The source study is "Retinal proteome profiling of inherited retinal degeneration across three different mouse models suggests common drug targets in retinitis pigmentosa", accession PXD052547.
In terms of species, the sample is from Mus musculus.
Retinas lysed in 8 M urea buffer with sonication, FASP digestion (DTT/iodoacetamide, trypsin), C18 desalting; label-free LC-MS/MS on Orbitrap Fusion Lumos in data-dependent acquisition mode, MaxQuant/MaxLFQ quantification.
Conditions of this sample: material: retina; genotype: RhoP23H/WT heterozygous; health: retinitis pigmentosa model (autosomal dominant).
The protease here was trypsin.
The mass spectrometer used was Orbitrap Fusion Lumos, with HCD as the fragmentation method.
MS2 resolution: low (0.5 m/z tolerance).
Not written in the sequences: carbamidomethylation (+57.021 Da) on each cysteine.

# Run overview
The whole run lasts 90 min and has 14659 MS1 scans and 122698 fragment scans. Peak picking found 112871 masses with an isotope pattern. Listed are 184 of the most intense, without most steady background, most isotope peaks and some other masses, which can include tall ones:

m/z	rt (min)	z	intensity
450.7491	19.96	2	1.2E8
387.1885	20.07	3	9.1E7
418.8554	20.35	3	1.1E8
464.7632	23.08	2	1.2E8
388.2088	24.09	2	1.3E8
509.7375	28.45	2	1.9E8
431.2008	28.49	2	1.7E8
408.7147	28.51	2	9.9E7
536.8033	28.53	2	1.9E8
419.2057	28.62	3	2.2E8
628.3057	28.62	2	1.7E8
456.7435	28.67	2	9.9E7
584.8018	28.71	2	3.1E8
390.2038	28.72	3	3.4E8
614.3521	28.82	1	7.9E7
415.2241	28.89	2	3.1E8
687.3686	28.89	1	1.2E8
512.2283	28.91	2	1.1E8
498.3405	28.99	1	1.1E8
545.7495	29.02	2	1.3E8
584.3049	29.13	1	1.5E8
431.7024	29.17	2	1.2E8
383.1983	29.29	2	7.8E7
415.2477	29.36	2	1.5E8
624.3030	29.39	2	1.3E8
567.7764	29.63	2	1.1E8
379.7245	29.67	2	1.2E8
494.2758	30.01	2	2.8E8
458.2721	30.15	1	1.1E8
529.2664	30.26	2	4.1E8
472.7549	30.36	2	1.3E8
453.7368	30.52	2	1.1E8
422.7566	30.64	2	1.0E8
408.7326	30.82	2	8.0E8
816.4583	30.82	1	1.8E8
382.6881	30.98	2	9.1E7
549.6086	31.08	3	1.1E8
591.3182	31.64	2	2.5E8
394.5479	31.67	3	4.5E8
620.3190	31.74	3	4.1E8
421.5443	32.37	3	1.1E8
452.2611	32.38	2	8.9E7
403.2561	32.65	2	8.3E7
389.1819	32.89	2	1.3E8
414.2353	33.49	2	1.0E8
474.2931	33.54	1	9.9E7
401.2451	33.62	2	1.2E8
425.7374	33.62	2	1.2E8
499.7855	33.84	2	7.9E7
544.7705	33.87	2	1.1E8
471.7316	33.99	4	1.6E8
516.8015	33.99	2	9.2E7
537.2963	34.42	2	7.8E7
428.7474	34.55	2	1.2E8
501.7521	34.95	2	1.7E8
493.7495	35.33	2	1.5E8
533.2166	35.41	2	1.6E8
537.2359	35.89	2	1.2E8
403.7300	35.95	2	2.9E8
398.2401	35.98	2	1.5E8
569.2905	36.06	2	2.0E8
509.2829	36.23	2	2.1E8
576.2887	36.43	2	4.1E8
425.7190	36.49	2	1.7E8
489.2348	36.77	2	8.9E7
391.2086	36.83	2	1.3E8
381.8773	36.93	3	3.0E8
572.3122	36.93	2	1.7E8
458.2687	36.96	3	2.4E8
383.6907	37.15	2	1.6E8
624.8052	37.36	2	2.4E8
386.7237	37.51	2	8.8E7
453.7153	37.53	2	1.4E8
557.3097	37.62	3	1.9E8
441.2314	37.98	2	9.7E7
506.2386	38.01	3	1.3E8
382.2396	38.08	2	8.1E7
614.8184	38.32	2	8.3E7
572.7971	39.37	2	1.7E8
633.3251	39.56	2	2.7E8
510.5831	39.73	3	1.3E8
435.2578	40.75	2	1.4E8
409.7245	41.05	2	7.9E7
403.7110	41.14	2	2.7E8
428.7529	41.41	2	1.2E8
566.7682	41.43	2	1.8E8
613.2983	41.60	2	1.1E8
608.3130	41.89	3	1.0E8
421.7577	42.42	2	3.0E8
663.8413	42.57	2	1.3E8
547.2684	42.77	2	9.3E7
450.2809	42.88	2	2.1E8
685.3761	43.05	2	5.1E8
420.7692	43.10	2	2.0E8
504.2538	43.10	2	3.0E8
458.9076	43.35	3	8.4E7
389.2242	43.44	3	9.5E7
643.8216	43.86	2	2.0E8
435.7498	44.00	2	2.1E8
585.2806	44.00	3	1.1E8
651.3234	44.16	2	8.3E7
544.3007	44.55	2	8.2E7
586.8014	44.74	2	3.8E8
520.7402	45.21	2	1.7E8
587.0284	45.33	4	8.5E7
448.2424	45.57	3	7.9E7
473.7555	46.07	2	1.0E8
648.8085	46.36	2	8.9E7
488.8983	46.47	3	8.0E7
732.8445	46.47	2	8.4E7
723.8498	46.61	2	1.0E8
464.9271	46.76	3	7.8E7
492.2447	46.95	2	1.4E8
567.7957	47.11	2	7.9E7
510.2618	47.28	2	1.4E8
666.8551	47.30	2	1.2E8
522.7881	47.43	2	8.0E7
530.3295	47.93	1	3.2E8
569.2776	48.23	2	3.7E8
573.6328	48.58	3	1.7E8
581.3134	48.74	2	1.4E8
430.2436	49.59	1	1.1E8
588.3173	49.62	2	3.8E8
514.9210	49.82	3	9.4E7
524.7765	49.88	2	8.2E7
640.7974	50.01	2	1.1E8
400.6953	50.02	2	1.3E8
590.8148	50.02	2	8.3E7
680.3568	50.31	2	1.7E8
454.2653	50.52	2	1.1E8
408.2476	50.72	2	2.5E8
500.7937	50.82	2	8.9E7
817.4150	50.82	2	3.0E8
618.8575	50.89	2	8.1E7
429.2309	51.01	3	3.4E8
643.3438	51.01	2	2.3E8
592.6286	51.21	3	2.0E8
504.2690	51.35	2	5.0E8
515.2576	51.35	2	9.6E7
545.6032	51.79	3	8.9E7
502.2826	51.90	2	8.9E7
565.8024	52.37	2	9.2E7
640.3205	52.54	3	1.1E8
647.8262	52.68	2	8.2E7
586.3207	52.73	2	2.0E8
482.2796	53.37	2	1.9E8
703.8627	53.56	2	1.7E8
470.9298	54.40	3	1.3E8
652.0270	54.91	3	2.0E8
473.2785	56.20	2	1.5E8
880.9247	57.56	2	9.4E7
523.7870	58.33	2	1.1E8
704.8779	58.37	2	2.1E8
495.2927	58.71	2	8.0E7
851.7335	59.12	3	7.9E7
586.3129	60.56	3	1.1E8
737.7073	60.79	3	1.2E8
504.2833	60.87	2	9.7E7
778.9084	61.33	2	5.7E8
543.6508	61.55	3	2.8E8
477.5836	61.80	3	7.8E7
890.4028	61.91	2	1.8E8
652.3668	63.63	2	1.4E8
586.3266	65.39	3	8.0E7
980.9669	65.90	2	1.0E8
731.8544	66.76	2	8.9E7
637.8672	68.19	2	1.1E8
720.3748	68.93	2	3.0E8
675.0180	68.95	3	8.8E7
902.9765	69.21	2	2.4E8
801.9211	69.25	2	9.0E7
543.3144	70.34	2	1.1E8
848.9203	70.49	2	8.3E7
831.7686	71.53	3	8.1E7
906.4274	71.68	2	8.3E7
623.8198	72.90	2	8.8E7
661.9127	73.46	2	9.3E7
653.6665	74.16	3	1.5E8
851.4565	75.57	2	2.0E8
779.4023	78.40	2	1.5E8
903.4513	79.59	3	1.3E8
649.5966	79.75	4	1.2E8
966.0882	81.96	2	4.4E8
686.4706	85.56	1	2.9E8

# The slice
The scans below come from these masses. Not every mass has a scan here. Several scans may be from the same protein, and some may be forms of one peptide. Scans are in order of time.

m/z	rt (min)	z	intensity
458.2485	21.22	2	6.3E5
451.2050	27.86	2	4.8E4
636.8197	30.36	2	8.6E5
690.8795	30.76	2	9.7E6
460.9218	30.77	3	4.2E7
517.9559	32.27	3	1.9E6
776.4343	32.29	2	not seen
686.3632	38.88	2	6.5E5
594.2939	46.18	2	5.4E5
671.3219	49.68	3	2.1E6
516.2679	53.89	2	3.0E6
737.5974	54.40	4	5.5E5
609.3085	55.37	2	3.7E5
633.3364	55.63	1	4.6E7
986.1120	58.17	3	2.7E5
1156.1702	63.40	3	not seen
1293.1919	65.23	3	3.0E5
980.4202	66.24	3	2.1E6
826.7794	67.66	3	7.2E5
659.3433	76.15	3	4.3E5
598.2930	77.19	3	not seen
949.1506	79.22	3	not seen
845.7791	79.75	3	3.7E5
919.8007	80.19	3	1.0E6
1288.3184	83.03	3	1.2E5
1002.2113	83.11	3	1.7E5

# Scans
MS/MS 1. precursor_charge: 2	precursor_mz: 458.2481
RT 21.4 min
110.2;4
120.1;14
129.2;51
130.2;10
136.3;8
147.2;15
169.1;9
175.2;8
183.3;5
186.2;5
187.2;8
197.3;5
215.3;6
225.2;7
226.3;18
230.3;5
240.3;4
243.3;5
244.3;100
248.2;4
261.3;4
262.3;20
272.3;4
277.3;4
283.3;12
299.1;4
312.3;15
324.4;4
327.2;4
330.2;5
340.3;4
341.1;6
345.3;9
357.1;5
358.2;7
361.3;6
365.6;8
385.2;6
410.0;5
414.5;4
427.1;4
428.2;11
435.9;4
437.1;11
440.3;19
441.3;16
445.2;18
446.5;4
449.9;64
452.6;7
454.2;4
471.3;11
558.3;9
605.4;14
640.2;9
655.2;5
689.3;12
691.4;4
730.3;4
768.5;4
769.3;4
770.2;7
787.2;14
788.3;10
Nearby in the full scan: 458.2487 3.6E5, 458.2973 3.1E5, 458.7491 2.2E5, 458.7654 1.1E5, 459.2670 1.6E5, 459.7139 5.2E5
Proposed peptides:
#1 KGGDLPSNK | confident
From: Neurofascin (Nfasc, Q810U3)
Identified fragments: 129.2 y(1)-H2O, 147.2 y(1), 169.1 b(2)-NH3, 186.2 b(2), 225.2 b(3)-H2O, 261.3 y(2), 341.1 b(4)-NH3, 358.2 b(4), 428.2 y(4)-NH3, 445.2 y(4), 454.2 b(5)-NH3, 471.3 b(5), 558.3 y(5)

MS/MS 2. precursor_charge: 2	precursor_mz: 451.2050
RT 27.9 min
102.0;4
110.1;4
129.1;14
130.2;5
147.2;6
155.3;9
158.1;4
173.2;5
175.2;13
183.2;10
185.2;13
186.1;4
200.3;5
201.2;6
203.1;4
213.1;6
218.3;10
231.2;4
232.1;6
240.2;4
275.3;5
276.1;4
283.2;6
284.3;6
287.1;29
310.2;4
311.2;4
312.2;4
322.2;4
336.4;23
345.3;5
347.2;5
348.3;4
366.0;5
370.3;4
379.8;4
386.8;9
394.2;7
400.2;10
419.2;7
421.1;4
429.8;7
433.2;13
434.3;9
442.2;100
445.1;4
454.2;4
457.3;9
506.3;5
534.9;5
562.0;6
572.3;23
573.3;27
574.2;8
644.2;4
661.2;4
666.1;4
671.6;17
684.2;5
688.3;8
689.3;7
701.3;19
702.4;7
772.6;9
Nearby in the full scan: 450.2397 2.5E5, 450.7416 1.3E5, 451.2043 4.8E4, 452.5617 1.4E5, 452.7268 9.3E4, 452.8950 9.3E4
Proposed peptides:
#1 EAEDGPAGR | confident
From: Ubiquitin carboxyl-terminal hydrolase MINDY-2 (Mindy2, Q6PDI6)
Identified fragments: 102.0 a(1), 158.1 y(1)-NH3, 173.2 a(2), 175.2 y(1), 183.2 b(2)-H2O, 201.2 b(2), 232.1 y(2), 287.1 y(6)^2, 312.2 b(3)-H2O, 386.8 y(8)^2, 400.2 y(4), 442.2 p-H2O^2, 445.1 b(4), 457.3 y(5), 572.3 y(6), 701.3 y(7), 702.4 y(7)+i, 772.6 y(8)

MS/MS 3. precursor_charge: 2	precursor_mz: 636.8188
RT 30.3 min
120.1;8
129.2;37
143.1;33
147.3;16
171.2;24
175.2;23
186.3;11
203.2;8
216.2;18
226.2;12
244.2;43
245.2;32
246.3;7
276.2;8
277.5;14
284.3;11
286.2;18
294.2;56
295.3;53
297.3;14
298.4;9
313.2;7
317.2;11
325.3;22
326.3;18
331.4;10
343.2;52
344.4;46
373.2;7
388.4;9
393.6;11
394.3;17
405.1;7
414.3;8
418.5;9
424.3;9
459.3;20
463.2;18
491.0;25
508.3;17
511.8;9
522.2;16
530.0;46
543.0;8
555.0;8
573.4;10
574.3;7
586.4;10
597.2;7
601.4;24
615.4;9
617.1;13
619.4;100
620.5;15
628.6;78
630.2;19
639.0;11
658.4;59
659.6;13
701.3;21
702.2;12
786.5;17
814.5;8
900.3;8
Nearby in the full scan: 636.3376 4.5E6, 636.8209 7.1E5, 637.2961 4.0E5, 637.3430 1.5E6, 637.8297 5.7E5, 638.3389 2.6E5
Proposed peptides:
#1 AVDSGGQGAAAAAAR | confident
From: Ubiquitin carboxyl-terminal hydrolase MINDY-2 (Mindy2, Q6PDI6)
Identified fragments: 143.1 a(2), 171.2 b(2), 175.2 y(1), 286.2 b(3), 317.2 y(3), 373.2 b(4), 388.4 y(4), 459.3 y(5), 597.2 b(7)-H2O, 601.4 y(7), 615.4 b(7), 658.4 y(8), 786.5 y(9), 814.5 b(10)

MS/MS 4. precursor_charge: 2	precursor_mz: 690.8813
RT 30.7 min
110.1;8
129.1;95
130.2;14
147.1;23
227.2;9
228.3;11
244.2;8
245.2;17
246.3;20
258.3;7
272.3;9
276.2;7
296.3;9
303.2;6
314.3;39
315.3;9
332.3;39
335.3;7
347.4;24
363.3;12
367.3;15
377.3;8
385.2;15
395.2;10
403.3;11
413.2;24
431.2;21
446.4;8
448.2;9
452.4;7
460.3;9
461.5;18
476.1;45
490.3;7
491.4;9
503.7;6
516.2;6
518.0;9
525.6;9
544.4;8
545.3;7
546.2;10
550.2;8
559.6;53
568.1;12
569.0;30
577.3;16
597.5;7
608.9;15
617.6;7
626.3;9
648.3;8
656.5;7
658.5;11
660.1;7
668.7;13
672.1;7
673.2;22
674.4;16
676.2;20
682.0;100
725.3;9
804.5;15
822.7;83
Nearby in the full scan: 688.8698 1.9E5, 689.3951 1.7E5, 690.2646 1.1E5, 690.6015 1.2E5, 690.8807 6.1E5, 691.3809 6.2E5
Proposed peptides:
#1 EDSVKPGAHLTVK | confident
From: Heterogeneous nuclear ribonucleoprotein A3 (Hnrnpa3, Q8BG05)
Identified fragments: 110.1 immonium H, 129.1 y(1)-H2O, 147.1 y(1), 227.2 b(2)-H2O, 228.3 y(2)-H2O, 245.2 b(2), 246.3 y(2), 314.3 b(3)-H2O, 332.3 b(3), 347.4 y(3), 403.3 a(4), 413.2 b(4)-H2O, 431.2 b(4), 460.3 y(4), 476.1 y(9)^2, 525.6 y(10)^2, 597.5 y(5), 656.5 b(6), 668.7 y(6), 682.0 p-H2O^2, 822.7 y(8)

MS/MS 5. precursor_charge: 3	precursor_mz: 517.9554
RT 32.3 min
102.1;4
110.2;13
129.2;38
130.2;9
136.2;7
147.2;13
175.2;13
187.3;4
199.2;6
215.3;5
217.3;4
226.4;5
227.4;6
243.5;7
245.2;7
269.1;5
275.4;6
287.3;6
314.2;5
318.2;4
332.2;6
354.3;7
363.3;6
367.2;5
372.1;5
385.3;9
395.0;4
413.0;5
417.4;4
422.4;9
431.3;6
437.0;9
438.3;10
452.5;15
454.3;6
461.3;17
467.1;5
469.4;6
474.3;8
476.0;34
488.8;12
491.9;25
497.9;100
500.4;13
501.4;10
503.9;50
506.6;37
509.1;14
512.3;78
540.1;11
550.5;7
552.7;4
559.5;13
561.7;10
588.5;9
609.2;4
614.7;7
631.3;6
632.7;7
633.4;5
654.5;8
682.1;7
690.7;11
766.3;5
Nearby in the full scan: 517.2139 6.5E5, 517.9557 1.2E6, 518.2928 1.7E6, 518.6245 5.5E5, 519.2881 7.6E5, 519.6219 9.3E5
Compared with scan 4, this peptide measures about 171.10 Da heavier. Shared peaks include that scan's b(2), b(3), b(4) and y(1). Moved by the same mass, divided by the ion's charge: that scan's y(2) to 417.4 (y(3) here), y(4) to 631.3 (y(5) here), y(9)^2 to 561.7 (y(10)^2 here).
Proposed peptides:
#1 EDSVKPGAHLTVK(+43.01)K | probable
#2 EDSVK(+43.01)PGAHLTVKK | unlikely
The site of the modification is ambiguous.
From: Heterogeneous nuclear ribonucleoprotein A3 (Hnrnpa3, Q8BG05)
Identified fragments, assuming the first: 102.1 a(1), 110.2 immonium H, 129.2 y(1)-H2O, 147.2 y(1), 245.2 b(2), 318.2 y(2), 332.2 b(3), 417.4 y(3), 431.3 b(4), 437.0 y(12)^3, 461.3 b(9)^2, 500.4 y(4)-H2O, 512.3 p-H2O^3, 559.5 b(5) or b(11)-H2O^2, 561.7 y(10)^2, 631.3 y(5), 654.5 y(12)^2

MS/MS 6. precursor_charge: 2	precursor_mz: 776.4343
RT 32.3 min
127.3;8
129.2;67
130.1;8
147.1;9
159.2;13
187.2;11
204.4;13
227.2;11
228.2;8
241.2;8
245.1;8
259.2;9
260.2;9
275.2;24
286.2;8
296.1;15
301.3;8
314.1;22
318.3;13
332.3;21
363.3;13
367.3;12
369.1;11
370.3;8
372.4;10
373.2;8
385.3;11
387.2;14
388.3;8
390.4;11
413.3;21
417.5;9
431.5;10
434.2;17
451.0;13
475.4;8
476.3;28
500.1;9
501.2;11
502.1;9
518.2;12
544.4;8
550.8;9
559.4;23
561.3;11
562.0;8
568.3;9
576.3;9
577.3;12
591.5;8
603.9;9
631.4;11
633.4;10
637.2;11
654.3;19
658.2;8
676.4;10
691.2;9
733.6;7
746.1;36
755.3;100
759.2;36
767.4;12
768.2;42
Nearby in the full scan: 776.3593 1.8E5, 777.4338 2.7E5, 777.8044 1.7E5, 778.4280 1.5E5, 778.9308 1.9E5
Same neutral mass as scan 5, at another charge and at about the same time. Recurring here: that scan's b(2), b(3), y(1), y(2), y(3) and y(5).
Proposed peptides:
#1 EDSVKPGAHLTVK(+43.01)K | probable
From: Heterogeneous nuclear ribonucleoprotein A3 (Hnrnpa3, Q8BG05)
Identified fragments: 129.2 y(1)-H2O, 147.1 y(1), 227.2 b(2)-H2O, 245.1 b(2), 301.3 y(2)-NH3, 314.1 b(3)-H2O, 318.3 y(2), 332.3 b(3), 413.3 b(4)-H2O, 417.5 y(3), 559.4 b(5), 631.4 y(5)

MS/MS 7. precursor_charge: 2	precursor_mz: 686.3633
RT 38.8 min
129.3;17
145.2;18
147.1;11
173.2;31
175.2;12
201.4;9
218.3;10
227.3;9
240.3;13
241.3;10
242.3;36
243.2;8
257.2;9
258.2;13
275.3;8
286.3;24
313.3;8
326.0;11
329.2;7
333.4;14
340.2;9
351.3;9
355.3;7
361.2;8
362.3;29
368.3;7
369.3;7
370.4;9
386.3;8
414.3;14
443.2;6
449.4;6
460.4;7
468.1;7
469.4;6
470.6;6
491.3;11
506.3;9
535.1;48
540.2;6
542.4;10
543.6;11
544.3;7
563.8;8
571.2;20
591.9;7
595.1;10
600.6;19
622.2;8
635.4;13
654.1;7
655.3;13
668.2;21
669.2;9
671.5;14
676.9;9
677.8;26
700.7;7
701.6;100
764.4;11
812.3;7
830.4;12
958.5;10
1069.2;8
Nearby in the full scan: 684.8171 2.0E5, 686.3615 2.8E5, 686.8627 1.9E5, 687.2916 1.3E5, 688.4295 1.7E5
Proposed peptides:
#1 TAIQQEPLESGAK | confident
From: YLP motif-containing protein 1 (Ylpm1, D3YWX2)
Identified fragments: 129.3 y(1)-H2O, 145.2 a(2), 147.1 y(1), 173.2 b(2), 218.3 y(2), 257.2 y(3)-H2O, 258.2 a(3) or y(3)-NH3, 275.3 y(3), 286.3 b(3), 351.3 y(7)^2, 362.3 y(4), 386.3 a(4), 414.3 b(4), 491.3 y(5), 535.1 y(10)-H2O^2, 542.4 b(5), 600.6 y(11)^2, 671.5 b(6), 701.6 y(7), 830.4 y(8), 958.5 y(9)

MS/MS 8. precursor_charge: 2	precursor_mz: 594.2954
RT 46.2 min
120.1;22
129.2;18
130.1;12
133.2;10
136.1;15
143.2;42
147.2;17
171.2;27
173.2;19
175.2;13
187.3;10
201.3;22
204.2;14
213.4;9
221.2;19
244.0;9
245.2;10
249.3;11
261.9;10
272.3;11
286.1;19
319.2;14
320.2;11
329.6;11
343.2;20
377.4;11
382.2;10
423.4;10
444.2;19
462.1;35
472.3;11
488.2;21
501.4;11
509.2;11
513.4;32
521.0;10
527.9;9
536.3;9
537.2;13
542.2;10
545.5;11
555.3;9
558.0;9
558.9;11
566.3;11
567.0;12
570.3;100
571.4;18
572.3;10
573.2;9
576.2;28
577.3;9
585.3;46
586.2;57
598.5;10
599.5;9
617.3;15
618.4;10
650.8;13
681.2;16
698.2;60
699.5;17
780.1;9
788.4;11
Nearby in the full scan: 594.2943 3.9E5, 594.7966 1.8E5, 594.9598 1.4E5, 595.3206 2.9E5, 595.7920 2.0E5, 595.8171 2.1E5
Proposed peptides:
#1 GLDGFQGPSGPR | confident
From: Collagen alpha-2(IV) chain (Col4a2, P08122)
Identified fragments: 120.1 immonium F, 143.2 a(2), 171.2 b(2), 175.2 y(1), 272.3 y(2), 286.1 b(3), 343.2 b(4), 423.4 y(8)^2, 472.3 b(5)-H2O, 513.4 y(5), 570.3 y(6), 571.4 y(6)+i, 585.3 p-H2O^2, 586.2 p-NH3^2, 698.2 y(7)

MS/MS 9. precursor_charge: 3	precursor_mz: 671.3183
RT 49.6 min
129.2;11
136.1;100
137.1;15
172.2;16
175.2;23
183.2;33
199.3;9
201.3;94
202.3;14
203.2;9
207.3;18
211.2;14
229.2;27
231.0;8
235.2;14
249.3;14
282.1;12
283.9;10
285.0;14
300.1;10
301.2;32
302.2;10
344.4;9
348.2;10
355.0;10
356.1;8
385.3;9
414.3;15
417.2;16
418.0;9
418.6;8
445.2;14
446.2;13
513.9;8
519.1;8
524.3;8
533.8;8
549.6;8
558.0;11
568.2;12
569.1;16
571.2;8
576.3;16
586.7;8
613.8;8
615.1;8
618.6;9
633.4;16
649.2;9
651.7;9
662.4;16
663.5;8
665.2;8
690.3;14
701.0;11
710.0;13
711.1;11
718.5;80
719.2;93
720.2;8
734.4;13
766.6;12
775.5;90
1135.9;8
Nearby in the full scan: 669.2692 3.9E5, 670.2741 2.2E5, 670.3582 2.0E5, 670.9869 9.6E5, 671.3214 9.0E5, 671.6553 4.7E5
Proposed peptides:
#1 EVAYLGN(+0.98)EVSDEECLKR | probable
From: N-acylneuraminate cytidylyltransferase (Cmas, Q99KK2)
Identified fragments: 136.1 immonium Y, 175.2 y(1), 201.3 a(2), 211.2 b(2)-H2O, 229.2 b(2), 282.1 b(3)-H2O, 300.1 b(3), 418.0 y(6)^2, 445.2 b(4)-H2O, 519.1 y(8)^2, 568.2 y(9)^2, 576.3 y(4) or b(5), 690.3 y(11)^2, 710.0 b(13)-H2O^2 or y(12)-H2O^2, 718.5 y(12)^2 or b(13)^2, 766.6 y(13)-H2O^2, 775.5 y(13)^2

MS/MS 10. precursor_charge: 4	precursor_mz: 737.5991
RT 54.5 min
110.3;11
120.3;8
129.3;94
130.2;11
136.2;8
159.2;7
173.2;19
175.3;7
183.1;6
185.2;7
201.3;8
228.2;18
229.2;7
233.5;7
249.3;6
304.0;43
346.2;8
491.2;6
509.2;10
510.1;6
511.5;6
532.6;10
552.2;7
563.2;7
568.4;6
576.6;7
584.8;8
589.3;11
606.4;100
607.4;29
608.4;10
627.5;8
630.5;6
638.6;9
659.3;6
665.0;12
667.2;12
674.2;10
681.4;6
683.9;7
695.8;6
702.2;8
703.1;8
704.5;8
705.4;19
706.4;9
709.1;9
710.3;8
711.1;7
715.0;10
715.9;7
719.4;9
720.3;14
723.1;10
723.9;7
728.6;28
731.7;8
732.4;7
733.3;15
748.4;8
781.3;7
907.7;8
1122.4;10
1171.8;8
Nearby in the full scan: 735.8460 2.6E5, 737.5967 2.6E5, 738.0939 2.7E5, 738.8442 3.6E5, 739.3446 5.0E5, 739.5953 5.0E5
Proposed peptides:
#1 VKPTHTMVNCWFCNHDTLVPYGNR via the M+1 peak | probable
#2 VKPTHTMVNCWFCN(+0.98)HDTLVPYGNR | unlikely
Either deamidation, or the instrument picked a heavier isotope.
From: Transmembrane protein 201 (Tmem201, A2A8U2)
Identified fragments, assuming the first: 110.3 immonium H, 120.3 immonium F, 136.2 immonium Y, 159.2 immonium W, 175.3 y(1), 228.2 b(2), 304.0 y(5)^2, 346.2 y(3), 491.2 y(4)-H2O, 509.2 y(4), 563.2 b(5), 589.3 y(5)-NH3, 606.4 y(5), 607.4 y(5)+i, 638.6 b(15)^3, 705.4 y(6), 706.4 y(6)+i, 748.4 b(18)^3

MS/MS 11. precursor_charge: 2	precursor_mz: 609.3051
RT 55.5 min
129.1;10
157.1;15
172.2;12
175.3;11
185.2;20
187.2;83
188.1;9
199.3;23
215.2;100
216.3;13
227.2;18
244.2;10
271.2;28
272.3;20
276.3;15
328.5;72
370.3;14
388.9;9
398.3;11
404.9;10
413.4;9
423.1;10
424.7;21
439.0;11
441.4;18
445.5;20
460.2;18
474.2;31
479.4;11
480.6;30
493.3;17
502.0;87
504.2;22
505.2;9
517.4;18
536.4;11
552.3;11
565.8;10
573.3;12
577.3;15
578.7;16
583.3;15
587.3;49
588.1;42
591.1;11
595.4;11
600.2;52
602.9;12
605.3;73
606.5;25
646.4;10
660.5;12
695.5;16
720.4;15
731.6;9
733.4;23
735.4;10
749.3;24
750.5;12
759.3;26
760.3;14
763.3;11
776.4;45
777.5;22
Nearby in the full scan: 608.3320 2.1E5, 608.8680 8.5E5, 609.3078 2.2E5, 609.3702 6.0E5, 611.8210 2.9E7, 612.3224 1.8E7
Proposed peptides:
#1 SPSPEFIGMPR | probable
From: Glutamate carboxypeptidase 2 (Folh1, O35409)
Identified fragments: 175.3 y(1), 185.2 b(2), 244.2 a(3), 272.3 y(2) or b(3), 460.2 y(4), 474.2 y(8)^2, 573.3 y(5), 600.2 p-H2O^2, 720.4 y(6)

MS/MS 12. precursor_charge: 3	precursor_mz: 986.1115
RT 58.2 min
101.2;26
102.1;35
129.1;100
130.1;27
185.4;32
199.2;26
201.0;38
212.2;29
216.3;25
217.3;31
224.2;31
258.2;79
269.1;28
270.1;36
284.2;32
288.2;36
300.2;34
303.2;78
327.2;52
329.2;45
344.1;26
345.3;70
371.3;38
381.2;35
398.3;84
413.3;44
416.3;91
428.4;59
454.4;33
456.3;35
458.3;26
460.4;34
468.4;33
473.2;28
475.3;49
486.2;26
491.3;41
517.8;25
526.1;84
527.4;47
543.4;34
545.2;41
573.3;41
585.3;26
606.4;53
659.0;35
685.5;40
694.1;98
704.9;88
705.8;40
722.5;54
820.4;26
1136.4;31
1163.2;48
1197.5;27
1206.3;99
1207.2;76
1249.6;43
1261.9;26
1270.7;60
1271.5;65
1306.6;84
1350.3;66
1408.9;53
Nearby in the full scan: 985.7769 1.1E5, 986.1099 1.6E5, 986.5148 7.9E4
Proposed peptides:
#1 GAESAESADAAIMNNDPNFTETIDESKK via the M+1 peak | possible
#2 GAESAESADAAIMN(+0.98)NDPNFTETIDESKK | unlikely
#3 GAESAESADAAIMNN(+0.98)DPNFTETIDESKK | unlikely
From: Contactin-associated protein-like 2 (Cntnap2, Q9CPW0)
Identified fragments, assuming the first: 101.2 a(2), 129.1 b(2), 258.2 b(3), 327.2 b(4)-H2O, 345.3 b(4), 398.3 b(5)-H2O, 416.3 b(5), 491.3 y(4), 545.2 b(6), 606.4 y(5), 820.4 y(7), 1206.3 y(22)^2, 1261.9 y(23)-H2O^2, 1270.7 y(23)^2, 1408.9 y(12)

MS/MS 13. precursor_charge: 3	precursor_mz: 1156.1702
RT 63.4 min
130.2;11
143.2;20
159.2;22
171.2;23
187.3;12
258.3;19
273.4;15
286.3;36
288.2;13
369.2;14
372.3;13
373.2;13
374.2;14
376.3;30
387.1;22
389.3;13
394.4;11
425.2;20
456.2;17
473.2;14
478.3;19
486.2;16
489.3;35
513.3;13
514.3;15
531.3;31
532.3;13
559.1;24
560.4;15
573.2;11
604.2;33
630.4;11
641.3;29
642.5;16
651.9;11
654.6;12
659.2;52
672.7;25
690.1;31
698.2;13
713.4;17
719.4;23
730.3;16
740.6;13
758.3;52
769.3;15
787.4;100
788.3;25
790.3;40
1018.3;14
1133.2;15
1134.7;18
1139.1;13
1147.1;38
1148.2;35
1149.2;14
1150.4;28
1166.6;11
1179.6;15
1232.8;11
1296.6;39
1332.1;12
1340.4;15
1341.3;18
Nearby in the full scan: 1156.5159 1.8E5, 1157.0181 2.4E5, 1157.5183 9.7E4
Proposed peptides:
#1 AVSDWIDEQEKGNSELSEAENMDTPPDDESK via the M+1 peak | probable
From: Interleukin enhancer-binding factor 3 (Ilf3, Q9Z1X4)
Identified fragments: 143.2 a(2), 159.2 immonium W, 171.2 b(2), 258.3 b(3), 373.2 b(4), 394.4 y(7)^2 or b(7)^2, 478.3 y(4), 531.3 a(5), 559.1 b(5), 690.1 y(6), 769.3 y(7)-H2O or b(7)-H2O, 787.4 y(7) or b(7), 1134.7 y(10), 1147.1 y(21)^2, 1166.6 b(21)^2, 1340.4 y(24)^2 or b(24)^2

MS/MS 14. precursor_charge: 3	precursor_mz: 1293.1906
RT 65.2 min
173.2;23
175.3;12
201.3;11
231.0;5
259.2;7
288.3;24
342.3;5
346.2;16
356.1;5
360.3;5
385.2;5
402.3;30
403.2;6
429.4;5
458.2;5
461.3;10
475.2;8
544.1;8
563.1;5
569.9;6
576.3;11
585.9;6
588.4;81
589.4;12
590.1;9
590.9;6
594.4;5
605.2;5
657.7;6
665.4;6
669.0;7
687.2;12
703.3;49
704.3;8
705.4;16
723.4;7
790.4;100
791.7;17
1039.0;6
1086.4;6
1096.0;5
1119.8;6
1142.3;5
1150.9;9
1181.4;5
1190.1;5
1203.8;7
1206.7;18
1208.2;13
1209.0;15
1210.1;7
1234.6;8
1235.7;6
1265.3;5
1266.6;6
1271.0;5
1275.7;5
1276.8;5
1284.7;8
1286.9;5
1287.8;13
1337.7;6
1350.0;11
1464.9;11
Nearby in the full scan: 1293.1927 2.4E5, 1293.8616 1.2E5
Proposed peptides:
#1 TVAQQHEEDGIEEEDDDDDEIDDDDTISDWNLR via the M+1 peak | likely
From: Transportin-1 (Tnpo1, Q8BFY9), if the peptide is right
Identified fragments: 173.2 a(2), 175.3 y(1), 201.3 b(2), 288.3 y(2), 385.2 y(3)-NH3, 402.3 y(3), 403.2 y(3)+i, 588.4 y(4), 589.4 y(4)+i, 665.4 b(6), 703.3 y(5), 704.3 y(5)+i, 790.4 y(6), 1119.8 y(9), 1150.9 b(20)^2, 1234.6 y(10), 1235.7 y(10)+i, 1337.7 b(12), 1464.9 y(12)

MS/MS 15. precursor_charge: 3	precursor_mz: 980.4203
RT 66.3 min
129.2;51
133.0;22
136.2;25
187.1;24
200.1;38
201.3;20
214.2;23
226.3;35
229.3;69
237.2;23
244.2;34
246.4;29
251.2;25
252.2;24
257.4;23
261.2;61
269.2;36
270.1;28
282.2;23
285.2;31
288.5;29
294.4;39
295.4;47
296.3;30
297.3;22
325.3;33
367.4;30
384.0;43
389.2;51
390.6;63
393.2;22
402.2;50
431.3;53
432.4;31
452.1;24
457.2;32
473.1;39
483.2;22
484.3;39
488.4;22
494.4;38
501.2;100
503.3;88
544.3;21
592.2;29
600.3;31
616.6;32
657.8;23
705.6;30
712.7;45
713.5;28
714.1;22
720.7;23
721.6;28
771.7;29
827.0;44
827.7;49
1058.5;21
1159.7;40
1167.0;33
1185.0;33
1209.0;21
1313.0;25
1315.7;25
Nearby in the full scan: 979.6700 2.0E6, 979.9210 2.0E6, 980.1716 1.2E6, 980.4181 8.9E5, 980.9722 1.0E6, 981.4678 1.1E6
Proposed peptides:
#1 SQVSEGPVEPSNWNQNSQSMETEMDK via the M+1 peak | unlikely
#2 SQVSEGPVEPSNWN(+0.98)QNSQSMETEMDK | unlikely
#3 SQVSEGPVEPSN(+0.98)WNQNSQSMETEMDK | unlikely
#4 SQVSEGPVEPSNWNQN(+0.98)SQSMETEMDK | unlikely
Either deamidation, or the instrument picked a heavier isotope.
From: YLP motif-containing protein 1 (Ylpm1, D3YWX2), if the peptide is right
Identified fragments, assuming the first: 393.2 y(3), 402.2 b(4), 771.7 y(13)^2, 1209.0 b(22)^2, 1313.0 y(23)^2

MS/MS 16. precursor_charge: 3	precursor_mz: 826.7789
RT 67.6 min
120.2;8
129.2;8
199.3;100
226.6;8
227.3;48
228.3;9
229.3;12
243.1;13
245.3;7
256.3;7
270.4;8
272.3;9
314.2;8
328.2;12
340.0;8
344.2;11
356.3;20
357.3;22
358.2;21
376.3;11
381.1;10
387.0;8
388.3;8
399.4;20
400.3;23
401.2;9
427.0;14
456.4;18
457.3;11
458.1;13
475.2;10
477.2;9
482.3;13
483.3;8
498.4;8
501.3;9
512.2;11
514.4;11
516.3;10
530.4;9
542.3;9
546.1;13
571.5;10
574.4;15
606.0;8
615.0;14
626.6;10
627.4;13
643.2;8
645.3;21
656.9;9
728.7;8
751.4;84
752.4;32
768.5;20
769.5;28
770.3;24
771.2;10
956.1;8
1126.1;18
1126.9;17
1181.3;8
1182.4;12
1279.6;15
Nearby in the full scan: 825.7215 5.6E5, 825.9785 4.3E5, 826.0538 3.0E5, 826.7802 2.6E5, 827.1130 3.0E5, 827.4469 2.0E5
Proposed peptides:
#1 LIEESAIDEVVVTNTIPHEIQK via the M+1 peak | unlikely
From: Phosphoribosyl pyrophosphate synthase-associated protein 2 (Prpsap2, Q8R574), if the peptide is right
Identified fragments: 129.2 y(1)-H2O, 199.3 a(2), 227.3 b(2), 356.3 b(3), 376.3 y(6)^2, 388.3 y(3), 643.2 b(6), 751.4 y(6), 752.4 y(6)+i, 1126.1 y(20)^2, 1279.6 y(11) or b(12)-H2O

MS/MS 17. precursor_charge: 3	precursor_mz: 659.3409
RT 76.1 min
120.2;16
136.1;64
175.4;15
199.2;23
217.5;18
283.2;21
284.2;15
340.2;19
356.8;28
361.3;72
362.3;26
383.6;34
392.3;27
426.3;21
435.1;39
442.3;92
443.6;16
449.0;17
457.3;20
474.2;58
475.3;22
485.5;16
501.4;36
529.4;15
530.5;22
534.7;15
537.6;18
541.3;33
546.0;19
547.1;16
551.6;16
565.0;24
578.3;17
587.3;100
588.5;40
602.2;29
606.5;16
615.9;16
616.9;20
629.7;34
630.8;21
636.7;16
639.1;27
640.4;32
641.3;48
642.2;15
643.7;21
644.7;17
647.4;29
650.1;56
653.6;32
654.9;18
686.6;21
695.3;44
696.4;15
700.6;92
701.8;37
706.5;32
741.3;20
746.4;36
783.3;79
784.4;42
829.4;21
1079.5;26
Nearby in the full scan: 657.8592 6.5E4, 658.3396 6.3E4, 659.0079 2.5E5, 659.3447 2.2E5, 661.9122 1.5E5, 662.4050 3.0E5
Proposed peptides:
#1 GFPGDIGPPGQGLPGPK(+43.01)GER | probable
#2 TFHDPNAIYSELILWR via the M+1 peak | unlikely
More than one peptide fits the precursor and some of the fragments.
From: Collagen alpha-2(IV) chain (Col4a2, P08122)
Identified fragments, assuming the first: 120.2 immonium F, 175.4 y(1), 361.3 y(3), 392.3 y(7)^2, 474.2 b(5), 475.3 b(5)+i, 587.3 b(6), 588.5 b(6)+i, 640.4 y(19)^3, 653.6 p-H2O^3, 686.6 y(6) or y(14)-H2O^2, 695.3 y(14)^2, 741.3 b(8), 783.3 y(7), 784.4 y(7)+i

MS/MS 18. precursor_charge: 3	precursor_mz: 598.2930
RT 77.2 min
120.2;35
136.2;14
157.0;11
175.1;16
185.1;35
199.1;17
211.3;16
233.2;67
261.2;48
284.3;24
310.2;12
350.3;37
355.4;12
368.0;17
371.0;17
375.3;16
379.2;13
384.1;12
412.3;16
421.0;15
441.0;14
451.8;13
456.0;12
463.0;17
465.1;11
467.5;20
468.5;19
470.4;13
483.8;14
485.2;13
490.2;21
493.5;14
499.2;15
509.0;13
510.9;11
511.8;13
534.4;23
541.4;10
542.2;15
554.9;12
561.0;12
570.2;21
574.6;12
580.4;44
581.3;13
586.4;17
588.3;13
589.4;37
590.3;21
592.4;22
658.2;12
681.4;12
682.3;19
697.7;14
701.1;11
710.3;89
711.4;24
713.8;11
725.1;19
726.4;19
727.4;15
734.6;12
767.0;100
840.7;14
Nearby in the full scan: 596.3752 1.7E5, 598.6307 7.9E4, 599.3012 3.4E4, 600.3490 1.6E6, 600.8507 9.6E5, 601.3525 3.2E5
Proposed peptides:
#1 SRPQTEPWSPGSNGHR | possible
From: AF4/FMR2 family member 3 (Aff3, P51827), if the peptide is right
Identified fragments: 175.1 y(1), 185.1 y(3)^2, 350.3 b(6)^2, 499.2 y(9)^2, 570.2 y(5) or b(5)

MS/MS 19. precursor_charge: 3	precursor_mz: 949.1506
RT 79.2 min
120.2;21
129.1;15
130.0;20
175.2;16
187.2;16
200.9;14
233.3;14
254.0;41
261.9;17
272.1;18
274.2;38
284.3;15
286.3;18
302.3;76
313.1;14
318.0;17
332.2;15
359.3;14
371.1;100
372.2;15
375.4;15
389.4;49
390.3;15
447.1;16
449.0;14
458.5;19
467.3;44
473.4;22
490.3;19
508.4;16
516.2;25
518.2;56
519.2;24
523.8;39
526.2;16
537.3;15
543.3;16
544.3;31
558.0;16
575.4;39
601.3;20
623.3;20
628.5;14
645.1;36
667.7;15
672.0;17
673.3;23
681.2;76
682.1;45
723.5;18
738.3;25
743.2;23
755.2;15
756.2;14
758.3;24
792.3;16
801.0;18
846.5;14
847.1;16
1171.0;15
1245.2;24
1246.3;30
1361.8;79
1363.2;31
Proposed peptides:
#1 RGDESQFLLQAPGSTELEELTAQVAR | confident
From: Cilia- and flagella-associated protein 298 (Cfap298, Q8BL95)
Identified fragments: 120.2 immonium F, 129.1 a(1), 175.2 y(1), 467.3 b(8)^2, 473.4 y(4), 523.8 b(9)^2, 526.2 y(5)-H2O, 544.3 y(5), 623.3 b(11)^2, 645.1 y(6), 672.0 b(12)^2, 673.3 b(6), 758.3 y(7), 801.0 y(15)^2

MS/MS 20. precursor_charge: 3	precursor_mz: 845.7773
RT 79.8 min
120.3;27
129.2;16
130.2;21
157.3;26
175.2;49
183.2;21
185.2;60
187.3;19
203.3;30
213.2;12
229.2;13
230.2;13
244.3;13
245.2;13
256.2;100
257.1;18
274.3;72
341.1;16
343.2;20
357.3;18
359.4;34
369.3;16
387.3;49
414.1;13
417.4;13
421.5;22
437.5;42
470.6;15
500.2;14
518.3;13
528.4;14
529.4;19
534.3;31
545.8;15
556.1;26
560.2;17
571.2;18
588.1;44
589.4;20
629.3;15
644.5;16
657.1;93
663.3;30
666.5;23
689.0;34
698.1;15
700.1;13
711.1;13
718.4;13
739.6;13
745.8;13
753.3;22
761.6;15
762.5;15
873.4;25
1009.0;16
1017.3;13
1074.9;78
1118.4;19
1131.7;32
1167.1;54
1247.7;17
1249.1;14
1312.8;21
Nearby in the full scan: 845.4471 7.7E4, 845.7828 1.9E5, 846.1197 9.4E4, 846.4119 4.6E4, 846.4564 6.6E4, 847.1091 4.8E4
Proposed peptides:
#1 TTAIMADNIDKIETSGPLELFVR via the M+1 peak | possible
#2 TTAIMADN(+0.98)IDKIETSGPLELFVR | unlikely
Either deamidation, or the instrument picked a heavier isotope.
From: Odorant-binding protein 1b (Obp1b, A2AEP0)
Identified fragments, assuming the first: 120.3 immonium F, 175.2 y(1), 185.2 b(2)-H2O, 203.3 b(2), 256.2 y(2)-H2O or b(3)-H2O, 274.3 y(2), 369.3 b(4)-H2O, 387.3 b(4), 421.5 y(3), 437.5 y(7)^2, 500.2 b(5)-H2O, 518.3 b(5), 534.3 y(4), 571.2 b(6)-H2O, 588.1 b(11)^2, 589.4 b(6), 644.5 b(12)^2, 663.3 y(5), 700.1 b(13)-H2O^2, 873.4 y(7), 1009.0 y(18)^2, 1074.9 y(19)^2, 1118.4 y(10), 1247.7 y(11)

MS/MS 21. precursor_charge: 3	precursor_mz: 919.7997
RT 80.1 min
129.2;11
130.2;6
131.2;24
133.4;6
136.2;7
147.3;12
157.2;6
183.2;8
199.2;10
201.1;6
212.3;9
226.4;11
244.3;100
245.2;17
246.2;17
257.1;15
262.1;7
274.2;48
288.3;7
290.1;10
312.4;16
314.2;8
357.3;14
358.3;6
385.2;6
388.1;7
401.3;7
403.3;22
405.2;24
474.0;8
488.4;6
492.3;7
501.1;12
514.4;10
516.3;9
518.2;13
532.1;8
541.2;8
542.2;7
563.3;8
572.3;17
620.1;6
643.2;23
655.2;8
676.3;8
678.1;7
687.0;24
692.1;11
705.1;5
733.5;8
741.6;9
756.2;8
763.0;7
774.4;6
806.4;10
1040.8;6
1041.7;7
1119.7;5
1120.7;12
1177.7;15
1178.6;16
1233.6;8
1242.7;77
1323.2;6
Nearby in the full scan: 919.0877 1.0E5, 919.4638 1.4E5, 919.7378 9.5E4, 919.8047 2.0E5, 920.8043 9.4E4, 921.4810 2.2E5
Proposed peptides:
#1 ICEDSAEILDSDVLDRPLN(+0.98)IMIPK | possible
#2 ICEDSAEILDSDVLDRPLNIMIPK via the M+1 peak | unlikely
From: Transportin-1 (Tnpo1, Q8BFY9), if the peptide is right
Identified fragments, assuming the first: 129.2 y(1)-H2O, 147.3 y(1), 226.4 y(2)-H2O, 244.3 y(2), 246.2 a(2), 274.2 b(2), 357.3 y(3), 385.2 b(3)-H2O, 403.3 b(3), 488.4 y(4), 516.3 b(9)^2, 518.2 b(4), 676.3 b(6), 763.0 y(13)^2, 806.4 y(14)^2, 1041.7 y(18)^2, 1120.7 y(20)^2, 1178.6 y(21)^2, 1233.6 b(11), 1242.7 y(22)^2

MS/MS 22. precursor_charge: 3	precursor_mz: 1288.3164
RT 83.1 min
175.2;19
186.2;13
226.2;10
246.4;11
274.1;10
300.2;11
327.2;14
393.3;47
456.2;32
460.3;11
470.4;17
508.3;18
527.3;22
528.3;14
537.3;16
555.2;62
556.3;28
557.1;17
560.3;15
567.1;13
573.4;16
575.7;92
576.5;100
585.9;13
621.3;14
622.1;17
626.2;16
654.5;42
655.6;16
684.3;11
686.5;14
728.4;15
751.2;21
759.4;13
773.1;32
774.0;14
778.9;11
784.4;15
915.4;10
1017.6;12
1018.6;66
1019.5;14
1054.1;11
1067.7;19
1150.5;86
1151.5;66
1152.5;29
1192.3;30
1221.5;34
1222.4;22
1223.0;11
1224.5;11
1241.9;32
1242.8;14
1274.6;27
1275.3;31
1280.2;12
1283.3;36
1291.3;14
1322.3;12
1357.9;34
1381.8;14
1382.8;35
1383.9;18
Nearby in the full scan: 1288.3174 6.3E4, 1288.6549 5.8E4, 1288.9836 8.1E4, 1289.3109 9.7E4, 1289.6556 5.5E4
Proposed peptides:
#1 K(+43.01)KCLGELICTLNAANVPAGTEVVCAPPTAYIDFAR | likely
#2 KK(+43.01)CLGELICTLNAANVPAGTEVVCAPPTAYIDFAR | unlikely
The site of the modification is ambiguous.
From: Triosephosphate isomerase (Tpi1, P17751)
Identified fragments, assuming the first: 175.2 y(1), 246.4 y(2), 300.2 b(2), 393.3 y(3), 460.3 b(3), 508.3 y(4), 527.3 y(9)^2, 555.2 b(4)-H2O, 556.3 b(4)-H2O+i, 573.4 b(4), 621.3 y(5), 759.4 b(6), 773.1 b(13)^2, 784.4 y(6), 1067.7 y(20)^2, 1150.5 y(10), 1151.5 y(10)+i, 1192.3 b(22)^2, 1221.5 y(11), 1222.4 y(11)+i, 1241.9 b(23)^2, 1381.8 y(12)

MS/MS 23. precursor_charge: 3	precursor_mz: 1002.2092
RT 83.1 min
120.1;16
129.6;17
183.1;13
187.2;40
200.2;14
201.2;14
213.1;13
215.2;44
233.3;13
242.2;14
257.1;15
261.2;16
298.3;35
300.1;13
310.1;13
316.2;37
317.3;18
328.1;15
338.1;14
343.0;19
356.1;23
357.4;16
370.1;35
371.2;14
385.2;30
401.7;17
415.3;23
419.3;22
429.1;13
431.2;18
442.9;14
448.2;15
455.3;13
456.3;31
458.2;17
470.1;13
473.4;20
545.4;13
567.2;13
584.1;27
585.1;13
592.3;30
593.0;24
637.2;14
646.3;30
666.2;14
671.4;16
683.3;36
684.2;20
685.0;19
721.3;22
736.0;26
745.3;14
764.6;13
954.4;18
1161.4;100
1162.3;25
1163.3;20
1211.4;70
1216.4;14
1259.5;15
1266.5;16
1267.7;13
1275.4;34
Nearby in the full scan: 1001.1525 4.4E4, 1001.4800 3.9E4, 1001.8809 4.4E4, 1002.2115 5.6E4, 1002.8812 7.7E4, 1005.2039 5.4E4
Proposed peptides:
#1 DVLGAQVSEVVPLPEHGVSVVFVNLGNTK via the M+1 peak | possible
#2 DVLGAQ(+0.98)VSEVVPLPEHGVSVVFVNLGNTK | unlikely
Either deamidation, or the instrument picked a heavier isotope.
From: Methylmalonyl-CoA epimerase, mitochondrial (Mcee, Q9D1I5), if the peptide is right
Identified fragments, assuming the first: 120.1 immonium F, 187.2 a(2), 215.2 b(2), 300.1 a(3), 328.1 b(3), 385.2 b(4), 419.3 y(4), 456.3 b(5), 567.2 b(6)-NH3, 646.3 y(6), 683.3 b(7), 684.2 b(7)+i, 736.0 y(14)^2, 745.3 y(7), 954.4 y(18)^2, 1161.4 y(22)^2

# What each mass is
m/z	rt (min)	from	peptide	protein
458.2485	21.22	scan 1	KGGDLPSNK	Nfasc
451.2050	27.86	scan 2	EAEDGPAGR	Mindy2
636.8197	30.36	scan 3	AVDSGGQGAAAAAAR	Mindy2
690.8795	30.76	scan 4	EDSVKPGAHLTVK	Hnrnpa3
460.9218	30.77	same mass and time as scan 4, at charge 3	EDSVKPGAHLTVK	Hnrnpa3
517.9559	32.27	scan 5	EDSVKPGAHLTVK(+43.01)K (site uncertain)	Hnrnpa3
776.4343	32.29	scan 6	EDSVKPGAHLTVK(+43.01)K	Hnrnpa3
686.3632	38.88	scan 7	TAIQQEPLESGAK	Ylpm1
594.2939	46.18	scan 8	GLDGFQGPSGPR	Col4a2
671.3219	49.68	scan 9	EVAYLGN(+0.98)EVSDEECLKR	Cmas
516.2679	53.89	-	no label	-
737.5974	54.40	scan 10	VKPTHTMVNCWFCNHDTLVPYGNR via the M+1 peak	Tmem201
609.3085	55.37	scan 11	SPSPEFIGMPR	Folh1
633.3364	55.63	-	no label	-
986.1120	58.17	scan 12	GAESAESADAAIMNNDPNFTETIDESKK via the M+1 peak (modification uncertain)	Cntnap2
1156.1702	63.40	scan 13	AVSDWIDEQEKGNSELSEAENMDTPPDDESK via the M+1 peak	Ilf3
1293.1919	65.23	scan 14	TVAQQHEEDGIEEEDDDDDEIDDDDTISDWNLR via the M+1 peak (uncertain)	Tnpo1, if the peptide is right
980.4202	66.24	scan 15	SQVSEGPVEPSNWNQNSQSMETEMDK via the M+1 peak (only a guess)	Ylpm1, if the peptide is right
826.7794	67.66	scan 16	LIEESAIDEVVVTNTIPHEIQK via the M+1 peak (only a guess)	Prpsap2, if the peptide is right
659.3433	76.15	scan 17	GFPGDIGPPGQGLPGPK(+43.01)GER	Col4a2
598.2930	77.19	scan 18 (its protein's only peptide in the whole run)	SRPQTEPWSPGSNGHR (uncertain)	Aff3, if the peptide is right (rests on one peptide)
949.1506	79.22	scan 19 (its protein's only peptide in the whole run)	RGDESQFLLQAPGSTELEELTAQVAR	Cfap298 (rests on one peptide)
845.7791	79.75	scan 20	TTAIMADNIDKIETSGPLELFVR via the M+1 peak (uncertain)	Obp1b
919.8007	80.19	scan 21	ICEDSAEILDSDVLDRPLN(+0.98)IMIPK (only a guess)	Tnpo1, if the peptide is right
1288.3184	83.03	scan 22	K(+43.01)KCLGELICTLNAANVPAGTEVVCAPPTAYIDFAR (site uncertain)	Tpi1
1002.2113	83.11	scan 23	DVLGAQVSEVVPLPEHGVSVVFVNLGNTK via the M+1 peak (only a guess)	Mcee, if the peptide is right

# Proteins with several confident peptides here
- Scans 2 and 3: 2 peptides of Ubiquitin carboxyl-terminal hydrolase MINDY-2 (Mindy2, Q6PDI6). These scans cover residues 32-55 of its 601 residues.
- Scans 4, 5 and 6: 2 peptides of Heterogeneous nuclear ribonucleoprotein A3 (Hnrnpa3, Q8BG05). These scans cover residues 114-127 of its 379 residues.
- Scans 8 and 17: 2 peptides of Collagen alpha-2(IV) chain (Col4a2, P08122). These scans cover residues 321-332 and 608-627 of its 1707 residues.